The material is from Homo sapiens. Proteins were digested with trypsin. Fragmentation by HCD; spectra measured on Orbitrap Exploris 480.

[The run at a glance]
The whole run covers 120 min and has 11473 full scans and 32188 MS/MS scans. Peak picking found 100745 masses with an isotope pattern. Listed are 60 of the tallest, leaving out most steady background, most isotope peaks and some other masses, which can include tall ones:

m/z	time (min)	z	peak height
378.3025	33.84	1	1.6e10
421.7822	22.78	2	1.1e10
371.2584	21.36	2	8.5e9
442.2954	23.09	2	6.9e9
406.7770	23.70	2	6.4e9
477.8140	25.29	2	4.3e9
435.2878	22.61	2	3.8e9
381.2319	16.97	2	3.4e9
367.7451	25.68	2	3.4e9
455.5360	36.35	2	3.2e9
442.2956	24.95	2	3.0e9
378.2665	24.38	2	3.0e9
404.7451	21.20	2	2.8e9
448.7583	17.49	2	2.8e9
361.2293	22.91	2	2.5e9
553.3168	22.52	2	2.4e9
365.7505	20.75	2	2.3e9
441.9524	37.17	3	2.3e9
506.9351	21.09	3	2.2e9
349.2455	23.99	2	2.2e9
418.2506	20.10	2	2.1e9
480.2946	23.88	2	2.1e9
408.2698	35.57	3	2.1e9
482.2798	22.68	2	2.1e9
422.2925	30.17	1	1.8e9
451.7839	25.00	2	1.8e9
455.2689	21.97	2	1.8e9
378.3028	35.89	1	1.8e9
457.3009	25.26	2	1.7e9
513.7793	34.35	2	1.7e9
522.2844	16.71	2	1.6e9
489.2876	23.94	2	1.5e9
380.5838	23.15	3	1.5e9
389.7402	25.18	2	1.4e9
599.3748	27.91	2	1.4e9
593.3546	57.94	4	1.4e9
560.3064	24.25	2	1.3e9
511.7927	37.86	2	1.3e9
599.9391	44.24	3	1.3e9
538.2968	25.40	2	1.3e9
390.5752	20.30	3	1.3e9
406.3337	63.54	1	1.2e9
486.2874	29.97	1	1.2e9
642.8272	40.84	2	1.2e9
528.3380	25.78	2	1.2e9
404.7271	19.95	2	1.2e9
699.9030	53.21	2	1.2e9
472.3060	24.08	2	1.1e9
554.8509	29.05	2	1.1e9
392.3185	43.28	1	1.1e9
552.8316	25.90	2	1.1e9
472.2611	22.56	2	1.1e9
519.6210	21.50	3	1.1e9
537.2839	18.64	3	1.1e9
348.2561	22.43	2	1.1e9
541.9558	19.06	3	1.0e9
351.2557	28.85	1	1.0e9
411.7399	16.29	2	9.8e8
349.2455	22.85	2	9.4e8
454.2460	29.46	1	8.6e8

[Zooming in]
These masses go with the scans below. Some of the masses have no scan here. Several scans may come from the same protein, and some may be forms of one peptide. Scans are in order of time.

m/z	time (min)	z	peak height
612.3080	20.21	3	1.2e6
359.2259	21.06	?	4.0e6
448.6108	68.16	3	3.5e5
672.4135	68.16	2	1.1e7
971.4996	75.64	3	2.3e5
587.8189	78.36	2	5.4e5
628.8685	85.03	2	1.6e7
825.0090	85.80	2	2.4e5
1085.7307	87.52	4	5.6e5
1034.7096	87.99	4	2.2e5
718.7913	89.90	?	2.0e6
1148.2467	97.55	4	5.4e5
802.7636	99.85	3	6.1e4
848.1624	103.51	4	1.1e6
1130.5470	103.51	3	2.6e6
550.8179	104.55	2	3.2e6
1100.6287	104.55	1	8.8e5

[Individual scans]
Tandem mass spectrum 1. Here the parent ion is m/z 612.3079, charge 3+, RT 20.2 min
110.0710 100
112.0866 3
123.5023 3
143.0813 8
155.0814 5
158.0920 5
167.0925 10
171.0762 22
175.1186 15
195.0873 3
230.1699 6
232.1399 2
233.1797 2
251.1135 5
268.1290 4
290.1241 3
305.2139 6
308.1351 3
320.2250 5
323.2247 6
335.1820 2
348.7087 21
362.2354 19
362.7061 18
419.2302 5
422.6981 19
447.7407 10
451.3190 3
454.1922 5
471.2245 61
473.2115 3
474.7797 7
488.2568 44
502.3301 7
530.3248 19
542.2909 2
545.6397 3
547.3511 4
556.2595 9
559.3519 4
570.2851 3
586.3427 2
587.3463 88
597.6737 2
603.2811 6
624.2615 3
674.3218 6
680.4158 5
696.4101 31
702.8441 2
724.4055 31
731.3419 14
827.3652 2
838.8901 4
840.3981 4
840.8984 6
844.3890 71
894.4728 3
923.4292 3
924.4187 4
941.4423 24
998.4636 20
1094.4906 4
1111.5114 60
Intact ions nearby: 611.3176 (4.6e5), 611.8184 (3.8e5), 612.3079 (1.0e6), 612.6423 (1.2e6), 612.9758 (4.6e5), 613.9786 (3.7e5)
Peak identities:
* 175.1186 = y1 +R
* 232.1399 = y2 +G
* 488.2568 = y5 +GAQ
* 603.2811 = y6 +D
* 674.3218 = y7 +A
* 731.3419 = y8 +G
* 844.3890 = y9 +P[+15.9949]
* 422.6981 = y9++
* 941.4423 = y10 +P
* 471.2245 = y10++
* 998.4636 = y11 +G
* 1111.5114 = y12 +P[+15.9949]
* 556.2595 = y12++
* 362.2354 = b1 +[+304.2071]-G
* 530.3248 = b3 +PA
* 587.3463 = b4 +G
* 724.4055 = b5 +H
* 362.7061 = b5++
* 419.2302 = b6++ +P[+15.9949]
* 894.4728 = b7 +G
* 447.7407 = b7++
* 702.8441 = b13++
* 158.0920 = y1-NH3
* 827.3652 = y9-NH3
* 923.4292 = y10-H2O
* 924.4187 = y10-NH3
* 1094.4906 = y12-NH3
* 502.3301 = a3
* 559.3519 = a4
* 696.4101 = a5
* 143.0813 = P[+15.9949]G-CO internal
* 155.0814 = GP internal
* 167.0925 = GH-CO internal
* 171.0762 = P[+15.9949]G internal
* 195.0873 = GH internal
* 251.1135 = HP[+15.9949] internal
* 268.1290 = P[+15.9949]GP internal
* 308.1351 = GHP[+15.9949] internal
* 454.1922 = PP[+15.9949]GAD internal
* 110.0710 = imm(H)
* 112.0866 = imm(R-NH3)
* 305.2139 = intact tag
Ranking:
#1 [+304.2071]-GPAGHP[+15.9949]GPP[+15.9949]GADGAQGR (prob. 90%)
From: Collagen alpha-3(V) chain (COL5A3, P25940)

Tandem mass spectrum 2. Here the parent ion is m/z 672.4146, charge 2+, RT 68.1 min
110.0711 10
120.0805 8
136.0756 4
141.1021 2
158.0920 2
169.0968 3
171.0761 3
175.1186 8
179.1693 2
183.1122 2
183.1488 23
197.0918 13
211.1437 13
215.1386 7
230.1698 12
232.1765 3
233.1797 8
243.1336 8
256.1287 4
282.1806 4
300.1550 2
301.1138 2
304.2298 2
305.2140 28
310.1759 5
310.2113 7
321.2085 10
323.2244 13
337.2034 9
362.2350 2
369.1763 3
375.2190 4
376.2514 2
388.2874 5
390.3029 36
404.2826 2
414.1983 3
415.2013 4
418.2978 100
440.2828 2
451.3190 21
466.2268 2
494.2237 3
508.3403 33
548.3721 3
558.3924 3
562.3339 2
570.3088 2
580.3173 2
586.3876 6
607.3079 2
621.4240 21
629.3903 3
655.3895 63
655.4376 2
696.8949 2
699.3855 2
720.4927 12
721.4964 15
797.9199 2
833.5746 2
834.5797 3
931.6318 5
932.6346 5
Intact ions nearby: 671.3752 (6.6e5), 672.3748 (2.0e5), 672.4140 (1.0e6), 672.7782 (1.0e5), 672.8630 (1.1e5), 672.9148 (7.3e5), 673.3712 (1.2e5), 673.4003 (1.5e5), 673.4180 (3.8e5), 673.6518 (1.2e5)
Peak identities:
* 451.3190 = y1 +K[+304.2071]
* 508.3403 = y2 +G
* 621.4240 = y3 +L
* 720.4927 = y4 +V
* 833.5746 = y5 +I
* 243.1336 = b2 +LE
* 300.1550 = b3 +G
* 414.1983 = b4 +N
* 494.2237 = b5-NH3
* 607.3079 = b6-NH3
* 215.1386 = a2
* 305.2140 = intact tag
Ranking:
#1 LEGNPIVLGK[+304.2071] (prob. 99%)
From: Mimecan (OGN, P20774)

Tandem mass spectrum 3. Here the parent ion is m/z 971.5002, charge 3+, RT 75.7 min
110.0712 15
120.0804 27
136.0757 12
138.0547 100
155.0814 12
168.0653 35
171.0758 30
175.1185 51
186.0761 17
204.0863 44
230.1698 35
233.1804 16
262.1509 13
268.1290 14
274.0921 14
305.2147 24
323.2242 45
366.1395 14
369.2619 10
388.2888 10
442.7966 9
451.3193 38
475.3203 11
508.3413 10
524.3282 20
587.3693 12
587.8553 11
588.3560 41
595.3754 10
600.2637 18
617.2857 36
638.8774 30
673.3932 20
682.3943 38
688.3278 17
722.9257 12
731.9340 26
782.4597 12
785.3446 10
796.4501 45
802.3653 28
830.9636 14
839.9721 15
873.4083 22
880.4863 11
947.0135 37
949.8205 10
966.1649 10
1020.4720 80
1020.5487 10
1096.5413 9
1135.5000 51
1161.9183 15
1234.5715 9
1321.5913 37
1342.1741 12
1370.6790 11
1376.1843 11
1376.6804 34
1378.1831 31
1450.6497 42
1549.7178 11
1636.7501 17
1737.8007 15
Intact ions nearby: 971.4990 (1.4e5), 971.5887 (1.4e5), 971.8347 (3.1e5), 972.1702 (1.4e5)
Peak identities:
* 175.1185 = y1 +R
* 262.1509 = y2 +S
* 617.2857 = y5 +PEE
* 688.3278 = y6 +A
* 802.3653 = y7 +N
* 873.4083 = y8 +A
* 1020.4720 = y9 +F
* 1135.5000 = y10 +D
* 1234.5715 = y11 +V
* 1321.5913 = y12 +S
* 1450.6497 = y13 +E
* 1549.7178 = y14 +V
* 1636.7501 = y15 +S
* 1737.8007 = y16 +T
* 369.2619 = b1++ +[+304.2071]-K[+304.2071]
* 442.7966 = b2++ +F
* 524.3282 = b3++ +Y
* 588.3560 = b4++ +Q
* 638.8774 = b5++ +T
* 682.3943 = b6++ +S
* 731.9340 = b7++ +V
* 796.4501 = b8++ +E
* 839.9721 = b9++ +S
* 947.0135 = b11++ +VD
* 1020.5487 = b12++ +F
* 600.2637 = y5-NH3
* 785.3446 = y7-NH3
* 673.3932 = b6-H2O++
* 722.9257 = b7-H2O++
* 830.9636 = b9-H2O++
* 880.4863 = b10-H2O++
* 120.0804 = imm(F)
* 136.0757 = imm(Y)
* 305.2147 = intact tag
Ranking:
#1 [+304.2071]-K[+304.2071]FYQTSVESVDFANAPEESR (prob. 99%)
From: Serpin B3 (SERPINB3, P29508)

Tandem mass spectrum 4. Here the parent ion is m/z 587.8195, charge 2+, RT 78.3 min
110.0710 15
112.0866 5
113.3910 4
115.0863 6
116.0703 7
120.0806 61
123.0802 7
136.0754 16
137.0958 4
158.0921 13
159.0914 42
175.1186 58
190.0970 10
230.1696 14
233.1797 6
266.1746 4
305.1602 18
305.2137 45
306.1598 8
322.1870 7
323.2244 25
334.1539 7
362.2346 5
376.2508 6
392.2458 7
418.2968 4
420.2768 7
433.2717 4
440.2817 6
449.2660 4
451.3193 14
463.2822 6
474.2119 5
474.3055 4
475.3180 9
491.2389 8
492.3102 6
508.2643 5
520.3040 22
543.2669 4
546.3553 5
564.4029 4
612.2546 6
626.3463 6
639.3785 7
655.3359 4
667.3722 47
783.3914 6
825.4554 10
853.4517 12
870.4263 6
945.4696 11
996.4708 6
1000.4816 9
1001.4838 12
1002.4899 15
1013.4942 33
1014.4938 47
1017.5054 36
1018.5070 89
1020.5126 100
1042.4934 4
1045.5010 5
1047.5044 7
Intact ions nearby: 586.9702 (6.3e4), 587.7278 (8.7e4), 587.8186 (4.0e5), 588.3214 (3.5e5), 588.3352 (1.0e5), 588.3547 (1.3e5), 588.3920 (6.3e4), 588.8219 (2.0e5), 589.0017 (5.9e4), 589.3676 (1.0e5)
Peak identities:
* 175.1186 = y1 +R
* 322.1870 = y2 +F
* 508.2643 = y3 +W
* 655.3359 = y4 +F
* 783.3914 = y6 +GA
* 392.2458 = b1 +[+304.2071]-S
* 449.2660 = b2 +G
* 520.3040 = b3 +A
* 667.3722 = b4 +F
* 853.4517 = b5 +W
* 158.0921 = y1-NH3
* 305.1602 = y2-NH3
* 491.2389 = y3-NH3
* 492.3102 = a3
* 639.3785 = a4
* 825.4554 = a5
* 112.0866 = imm(R-NH3)
* 120.0806 = imm(F)
* 159.0914 = imm(W)
* 305.2137 = intact tag
Ranking:
#1 [+304.2071]-SGAFWFR (prob. 99%)
From: Microfibril-associated glycoprotein 4 (MFAP4, P55083)

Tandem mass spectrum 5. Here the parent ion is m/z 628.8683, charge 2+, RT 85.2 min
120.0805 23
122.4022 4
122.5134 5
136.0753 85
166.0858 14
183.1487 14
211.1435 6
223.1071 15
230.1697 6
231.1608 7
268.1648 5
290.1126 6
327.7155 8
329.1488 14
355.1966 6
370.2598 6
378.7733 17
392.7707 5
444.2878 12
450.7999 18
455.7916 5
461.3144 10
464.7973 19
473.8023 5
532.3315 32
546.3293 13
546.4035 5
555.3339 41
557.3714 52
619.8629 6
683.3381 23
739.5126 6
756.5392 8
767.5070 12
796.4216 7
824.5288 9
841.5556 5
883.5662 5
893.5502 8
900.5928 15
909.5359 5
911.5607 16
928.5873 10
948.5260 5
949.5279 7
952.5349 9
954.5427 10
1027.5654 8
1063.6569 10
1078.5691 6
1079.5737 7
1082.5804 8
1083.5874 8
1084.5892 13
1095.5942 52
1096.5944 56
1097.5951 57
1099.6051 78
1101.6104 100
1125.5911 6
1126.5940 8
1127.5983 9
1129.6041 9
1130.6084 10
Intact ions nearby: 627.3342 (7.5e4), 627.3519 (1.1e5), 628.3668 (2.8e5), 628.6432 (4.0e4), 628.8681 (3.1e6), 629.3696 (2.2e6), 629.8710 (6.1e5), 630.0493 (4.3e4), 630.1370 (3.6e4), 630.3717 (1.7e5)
Peak identities:
* 166.0858 = y1 +F
* 329.1488 = y2 +Y
* 683.3381 = y6
* 796.4216 = y7 +L
* 461.3144 = b1 +[+304.2071]-R
* 392.7707 = b4++ +LPI
* 841.5556 = b5 +G
* 928.5873 = b6 +S
* 464.7973 = b6++
* 546.3293 = b7++ +Y
* 557.3714 = b2-NH3
* 767.5070 = b4-NH3
* 824.5288 = b5-NH3
* 911.5607 = b6-NH3
* 455.7916 = b6-H2O++
* 546.4035 = a2
* 900.5928 = a6
* 619.8629 = precursor-H2O++
* 268.1648 = PIG internal
* 355.1966 = PIGS internal
* 120.0805 = imm(F)
* 136.0753 = imm(Y)
Ranking:
#1 [+304.2071]-RLPIGSYF (prob. 99%)
From: Mimecan (OGN, P20774)

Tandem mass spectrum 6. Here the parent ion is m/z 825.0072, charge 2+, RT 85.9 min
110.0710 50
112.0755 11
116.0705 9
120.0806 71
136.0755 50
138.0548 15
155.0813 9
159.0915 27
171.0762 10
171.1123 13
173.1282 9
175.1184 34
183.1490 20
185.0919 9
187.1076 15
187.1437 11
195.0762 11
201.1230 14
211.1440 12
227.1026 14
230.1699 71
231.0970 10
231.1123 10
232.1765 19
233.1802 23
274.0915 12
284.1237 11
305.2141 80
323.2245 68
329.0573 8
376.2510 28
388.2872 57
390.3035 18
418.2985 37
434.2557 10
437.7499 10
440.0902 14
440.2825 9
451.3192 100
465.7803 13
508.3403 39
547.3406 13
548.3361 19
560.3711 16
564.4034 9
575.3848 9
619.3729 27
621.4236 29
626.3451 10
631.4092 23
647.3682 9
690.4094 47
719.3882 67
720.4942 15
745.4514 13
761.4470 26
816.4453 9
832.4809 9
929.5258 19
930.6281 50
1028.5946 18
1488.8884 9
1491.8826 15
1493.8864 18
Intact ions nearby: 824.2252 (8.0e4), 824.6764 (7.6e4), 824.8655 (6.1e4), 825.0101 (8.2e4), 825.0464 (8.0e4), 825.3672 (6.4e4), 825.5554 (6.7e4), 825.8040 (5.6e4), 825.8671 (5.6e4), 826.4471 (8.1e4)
Compared with scan 2, this peptide measures about 305.19 Da heavier. Shared peaks include that scan's y1, y2, y3 and y4. Shifted by that mass: scan 2's b4 to 719.3882.
Peak identities:
* 451.3192 = y1 +K[+304.2071]
* 508.3403 = y2 +G
* 621.4236 = y3 +L
* 720.4942 = y4 +V
* 930.6281 = y6 +PI
* 418.2985 = b1 +[+304.2071]-L
* 547.3406 = b2 +E
* 719.3882 = b4 +GN[+0.9840]
* 816.4453 = b5 +P
* 929.5258 = b6 +I
* 1028.5946 = b7 +V
* 390.3035 = a1
* 305.2141 = intact tag
Ranking:
#1 [+304.2071]-LEGN[+0.9840]PIVLGK[+304.2071] (prob. 98%)
From: Mimecan (OGN, P20774)

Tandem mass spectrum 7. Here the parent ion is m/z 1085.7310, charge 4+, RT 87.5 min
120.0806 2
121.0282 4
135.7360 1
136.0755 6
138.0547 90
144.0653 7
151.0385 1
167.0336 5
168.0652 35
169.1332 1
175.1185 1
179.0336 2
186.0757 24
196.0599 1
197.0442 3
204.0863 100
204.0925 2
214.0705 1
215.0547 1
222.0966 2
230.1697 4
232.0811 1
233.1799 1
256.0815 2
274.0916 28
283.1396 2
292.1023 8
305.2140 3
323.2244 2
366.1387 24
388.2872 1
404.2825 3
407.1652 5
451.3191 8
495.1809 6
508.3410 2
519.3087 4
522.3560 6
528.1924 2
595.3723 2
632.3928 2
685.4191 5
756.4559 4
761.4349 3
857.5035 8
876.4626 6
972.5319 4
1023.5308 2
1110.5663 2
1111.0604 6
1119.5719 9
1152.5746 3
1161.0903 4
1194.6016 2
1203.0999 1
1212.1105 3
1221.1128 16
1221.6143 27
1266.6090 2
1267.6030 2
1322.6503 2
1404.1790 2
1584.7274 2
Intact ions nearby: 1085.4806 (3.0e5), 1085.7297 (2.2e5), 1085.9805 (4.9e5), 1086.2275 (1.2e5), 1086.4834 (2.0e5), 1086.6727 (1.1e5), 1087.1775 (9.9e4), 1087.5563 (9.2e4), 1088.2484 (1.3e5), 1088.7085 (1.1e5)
Peak identities: none made
Ranking: none found

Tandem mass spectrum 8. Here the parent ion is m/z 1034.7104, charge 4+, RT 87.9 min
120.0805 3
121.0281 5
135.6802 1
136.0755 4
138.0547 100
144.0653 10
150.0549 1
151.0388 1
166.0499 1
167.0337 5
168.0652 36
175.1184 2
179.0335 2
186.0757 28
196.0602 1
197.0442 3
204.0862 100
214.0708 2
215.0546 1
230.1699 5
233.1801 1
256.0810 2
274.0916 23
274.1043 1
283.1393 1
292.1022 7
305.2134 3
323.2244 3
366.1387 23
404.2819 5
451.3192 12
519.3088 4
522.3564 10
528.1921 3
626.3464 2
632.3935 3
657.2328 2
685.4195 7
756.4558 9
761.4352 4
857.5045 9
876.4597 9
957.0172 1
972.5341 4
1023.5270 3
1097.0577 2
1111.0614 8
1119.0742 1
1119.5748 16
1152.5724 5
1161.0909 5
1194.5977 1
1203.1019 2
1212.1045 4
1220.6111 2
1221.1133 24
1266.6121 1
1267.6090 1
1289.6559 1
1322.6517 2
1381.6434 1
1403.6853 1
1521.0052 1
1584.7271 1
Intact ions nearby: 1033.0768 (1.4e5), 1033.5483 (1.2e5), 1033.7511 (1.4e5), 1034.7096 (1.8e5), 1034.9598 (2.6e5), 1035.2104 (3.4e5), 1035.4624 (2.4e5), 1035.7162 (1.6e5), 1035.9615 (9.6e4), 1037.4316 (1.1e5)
Peak identities:
* 451.3192 = y1 +K[+304.2071]
* 522.3564 = y2 +A
* 685.4195 = y3 +Y
* 756.4558 = y4 +A
* 857.5045 = y5 +T
* 404.2819 = b1 +[+304.2071]-V
* 519.3088 = b2 +D
* 632.3935 = b3 +L
* 761.4352 = b4 +E
* 876.4597 = b5 +D
* 1023.5270 = b6 +F
* 1152.5724 = b7 +E
* 1266.6121 = b8 +N
* 138.0547 = oxonium HexNAc fragment
* 144.0653 = oxonium HexNAc fragment
* 168.0652 = oxonium HexNAc-2H2O
* 186.0757 = oxonium HexNAc-H2O
* 204.0862 = oxonium HexNAc
* 366.1387 = oxonium HexHexNAc
* 528.1921 = oxonium Hex2HexNAc
* 1119.0742 = Y0++
* 1220.6111 = Y1++
* 120.0805 = imm(F)
* 136.0755 = imm(Y)
* 305.2134 = intact tag
* 1267.6090 = b8 13C
Ranking:
#1 [+304.2071]-VDLEDFENNTAYAK[+304.2071] carrying about 1899 Da of N-glycan of unsettled composition (prob. 90%)
From: Microfibril-associated glycoprotein 4 (MFAP4, P55083)

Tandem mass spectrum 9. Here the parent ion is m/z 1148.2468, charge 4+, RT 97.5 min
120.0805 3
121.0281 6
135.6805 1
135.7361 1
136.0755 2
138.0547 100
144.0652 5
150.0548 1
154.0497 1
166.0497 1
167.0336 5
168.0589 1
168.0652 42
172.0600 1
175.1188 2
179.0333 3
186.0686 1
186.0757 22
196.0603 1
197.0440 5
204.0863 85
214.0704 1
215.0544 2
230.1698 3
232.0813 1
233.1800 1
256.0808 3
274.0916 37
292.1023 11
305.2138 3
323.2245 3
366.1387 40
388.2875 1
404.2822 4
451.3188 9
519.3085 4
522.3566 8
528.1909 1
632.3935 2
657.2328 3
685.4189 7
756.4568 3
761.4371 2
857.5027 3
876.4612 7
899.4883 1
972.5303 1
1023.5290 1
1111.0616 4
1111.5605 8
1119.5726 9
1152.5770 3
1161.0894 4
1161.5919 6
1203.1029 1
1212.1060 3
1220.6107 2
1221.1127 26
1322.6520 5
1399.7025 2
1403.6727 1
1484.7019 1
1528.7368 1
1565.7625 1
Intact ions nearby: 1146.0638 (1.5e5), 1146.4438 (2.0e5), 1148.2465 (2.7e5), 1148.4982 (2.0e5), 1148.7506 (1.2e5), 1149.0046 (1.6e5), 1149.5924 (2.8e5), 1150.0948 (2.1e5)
Peak identities: none made
Ranking: no reliable match

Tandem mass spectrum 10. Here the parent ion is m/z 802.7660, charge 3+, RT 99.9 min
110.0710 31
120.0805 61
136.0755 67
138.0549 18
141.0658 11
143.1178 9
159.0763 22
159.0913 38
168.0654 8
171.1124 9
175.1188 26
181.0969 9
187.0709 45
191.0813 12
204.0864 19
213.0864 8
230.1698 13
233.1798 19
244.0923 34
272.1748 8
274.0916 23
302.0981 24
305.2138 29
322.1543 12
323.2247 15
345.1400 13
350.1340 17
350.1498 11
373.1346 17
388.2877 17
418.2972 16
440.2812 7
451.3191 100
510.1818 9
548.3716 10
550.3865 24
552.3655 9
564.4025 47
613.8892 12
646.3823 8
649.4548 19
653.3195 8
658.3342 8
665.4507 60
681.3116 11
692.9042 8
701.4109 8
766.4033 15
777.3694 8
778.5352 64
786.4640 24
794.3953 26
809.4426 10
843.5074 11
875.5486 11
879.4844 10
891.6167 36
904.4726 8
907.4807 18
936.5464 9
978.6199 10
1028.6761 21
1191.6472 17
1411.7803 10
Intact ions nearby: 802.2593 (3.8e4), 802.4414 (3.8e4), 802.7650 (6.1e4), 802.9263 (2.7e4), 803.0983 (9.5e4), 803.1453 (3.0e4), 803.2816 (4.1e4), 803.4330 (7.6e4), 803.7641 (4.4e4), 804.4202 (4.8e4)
Peak identities:
* 451.3191 = y1 +K[+304.2071]
* 564.4025 = y2 +L
* 665.4507 = y3 +T
* 778.5352 = y4 +L
* 891.6167 = y5 +L
* 1028.6761 = y6 +H
* 701.4109 = y9++ +QNM
* 786.4640 = y11++ +GL
* 187.0709 = b2 +AD
* 244.0923 = b3 +G
* 373.1346 = b4 +E
* 692.9042 = y9-NH3++
* 159.0763 = a2
* 345.1400 = a4
* 143.1178 = LG-CO internal
* 171.1124 = LG internal
* 302.0981 = DGE internal
* 322.1543 = YW-CO internal
* 350.1340 = GEY internal
* 350.1498 = YW internal
* 110.0710 = imm(H)
* 136.0755 = imm(Y)
* 159.0913 = imm(W)
* 305.2138 = intact tag
Ranking:
#1 ADGEYWLGLQNMHLLTLK[+304.2071] (prob. 99%)
From: Microfibril-associated glycoprotein 4 (MFAP4, P55083)

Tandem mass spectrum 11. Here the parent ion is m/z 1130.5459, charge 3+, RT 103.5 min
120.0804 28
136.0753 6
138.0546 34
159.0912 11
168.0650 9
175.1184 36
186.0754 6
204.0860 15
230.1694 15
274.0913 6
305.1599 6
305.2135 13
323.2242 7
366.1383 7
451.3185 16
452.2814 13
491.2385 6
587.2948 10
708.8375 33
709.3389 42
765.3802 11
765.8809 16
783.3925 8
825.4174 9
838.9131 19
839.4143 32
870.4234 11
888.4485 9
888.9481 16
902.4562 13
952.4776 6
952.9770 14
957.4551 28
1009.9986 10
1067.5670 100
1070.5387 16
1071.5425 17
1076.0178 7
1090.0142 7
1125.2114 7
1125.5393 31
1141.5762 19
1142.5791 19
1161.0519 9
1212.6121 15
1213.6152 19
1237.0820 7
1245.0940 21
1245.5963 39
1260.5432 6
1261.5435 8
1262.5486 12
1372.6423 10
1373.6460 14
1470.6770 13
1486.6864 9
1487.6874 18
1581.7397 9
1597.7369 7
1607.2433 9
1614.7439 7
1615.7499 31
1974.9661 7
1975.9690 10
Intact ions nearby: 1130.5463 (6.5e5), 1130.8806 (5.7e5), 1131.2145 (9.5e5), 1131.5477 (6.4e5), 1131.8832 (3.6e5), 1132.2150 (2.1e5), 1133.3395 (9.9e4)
Peak identities:
* 175.1184 = y1 +R
* 783.3925 = y6
* 870.4234 = y7 +S
* 957.4551 = y8 +S
* 1070.5387 = y9 +L
* 1141.5762 = y10 +A
* 1212.6121 = y11 +A
* 1372.6423 = y12 +C[+57.0215]
* 1486.6864 = y13 +N
* 1614.7439 = y14 +Q
* 452.2814 = b1 +[+304.2071]-F
* 902.4562 = b5
* 587.2948 = b7++ +RD
* 708.8375 = b9++ +QD
* 765.3802 = b10++ +L
* 838.9131 = b11++ +F
* 888.4485 = b12++ +V
* 952.4776 = b13++ +Q
* 305.1599 = y2-NH3
* 491.2385 = y3-NH3
* 709.3389 = y5-NH3
* 120.0804 = imm(F)
* 159.0912 = imm(W)
* 305.2135 = intact tag
* 765.8809 = b10++ 13C
* 839.4143 = b11++ 13C
* 888.9481 = b12++ 13C
* 1071.5425 = y9 13C
* 1142.5791 = y10 13C
* 1213.6152 = y11 13C
* 1373.6460 = y12 13C
Ranking:
#1 [+304.2071]-FSTFDRDQDLFVQNC[+57.0215]AALSSGAFWFR (prob. 99%)
From: Microfibril-associated glycoprotein 4 (MFAP4, P55083)

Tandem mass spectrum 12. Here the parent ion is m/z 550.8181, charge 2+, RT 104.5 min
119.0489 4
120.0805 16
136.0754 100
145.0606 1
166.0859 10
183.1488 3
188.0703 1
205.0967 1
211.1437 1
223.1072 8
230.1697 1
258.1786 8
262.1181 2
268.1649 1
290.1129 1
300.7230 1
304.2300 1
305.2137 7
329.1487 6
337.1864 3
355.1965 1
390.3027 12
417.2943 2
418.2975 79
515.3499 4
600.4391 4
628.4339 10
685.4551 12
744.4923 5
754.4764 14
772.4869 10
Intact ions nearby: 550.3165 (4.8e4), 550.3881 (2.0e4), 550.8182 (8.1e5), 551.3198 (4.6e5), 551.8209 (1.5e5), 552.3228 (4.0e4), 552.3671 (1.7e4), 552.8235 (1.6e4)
Compared with scan 5, this peptide measures about 156.10 Da lighter. Recurring here: that scan's y1 and y2. Moved by the same mass: that scan's b5 to 685.4551 (b4 here), b6 to 772.4869 (b5 here).
Peak identities:
* 166.0859 = y1 +F
* 329.1487 = y2 +Y
* 418.2975 = b1 +[+304.2071]-L
* 515.3499 = b2 +P
* 628.4339 = b3 +I
* 685.4551 = b4 +G
* 772.4869 = b5 +S
* 754.4764 = b5-H2O
* 390.3027 = a1
* 600.4391 = a3
* 744.4923 = a5
* 145.0606 = GS internal
* 183.1488 = PI-CO internal
* 211.1437 = PI internal
* 268.1649 = PIG internal
* 355.1965 = PIGS internal
* 120.0805 = imm(F)
* 136.0754 = imm(Y)
* 305.2137 = intact tag
Ranking:
#1 [+304.2071]-LPIGSYF (prob. 99%)
From: Mimecan (OGN, P20774)

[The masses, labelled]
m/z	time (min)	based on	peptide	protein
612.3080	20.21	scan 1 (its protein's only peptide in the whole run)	[+304.2071]-GPAGHP[+15.9949]GPP[+15.9949]GADGAQGR	COL5A3 (rests on one peptide)
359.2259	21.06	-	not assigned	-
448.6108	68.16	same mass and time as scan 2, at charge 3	LEGNPIVLGK[+304.2071]	OGN
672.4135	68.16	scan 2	LEGNPIVLGK[+304.2071]	OGN
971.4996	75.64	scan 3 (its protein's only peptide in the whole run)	[+304.2071]-K[+304.2071]FYQTSVESVDFANAPEESR	SERPINB3 (rests on one peptide)
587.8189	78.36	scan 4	[+304.2071]-SGAFWFR	MFAP4
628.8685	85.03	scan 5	[+304.2071]-RLPIGSYF	OGN
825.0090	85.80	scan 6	[+304.2071]-LEGN[+0.9840]PIVLGK[+304.2071]	OGN
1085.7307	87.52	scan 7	not assigned	-
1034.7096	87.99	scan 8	[+304.2071]-VDLEDFENNTAYAK[+304.2071] carrying about 1899 Da of N-glycan of unsettled composition	MFAP4
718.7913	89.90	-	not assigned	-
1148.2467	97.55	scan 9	not assigned	-
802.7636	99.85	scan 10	ADGEYWLGLQNMHLLTLK[+304.2071]	MFAP4
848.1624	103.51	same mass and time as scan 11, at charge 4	[+304.2071]-FSTFDRDQDLFVQNC[+57.0215]AALSSGAFWFR	MFAP4
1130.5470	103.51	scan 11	[+304.2071]-FSTFDRDQDLFVQNC[+57.0215]AALSSGAFWFR	MFAP4
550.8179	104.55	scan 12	[+304.2071]-LPIGSYF	OGN
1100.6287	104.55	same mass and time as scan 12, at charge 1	[+304.2071]-LPIGSYF	OGN

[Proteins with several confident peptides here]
- Scans 2, 5, 6 and 12: 3 peptides of Mimecan (OGN, P20774). These scans cover residues 272-281 and 291-298 of its 298 residues.
- Scans 4, 8, 10 and 11: 4 peptides of Microfibril-associated glycoprotein 4 (MFAP4, P55083). These scans cover residues 106-123, 130-143 and 185-210 of its 255 residues.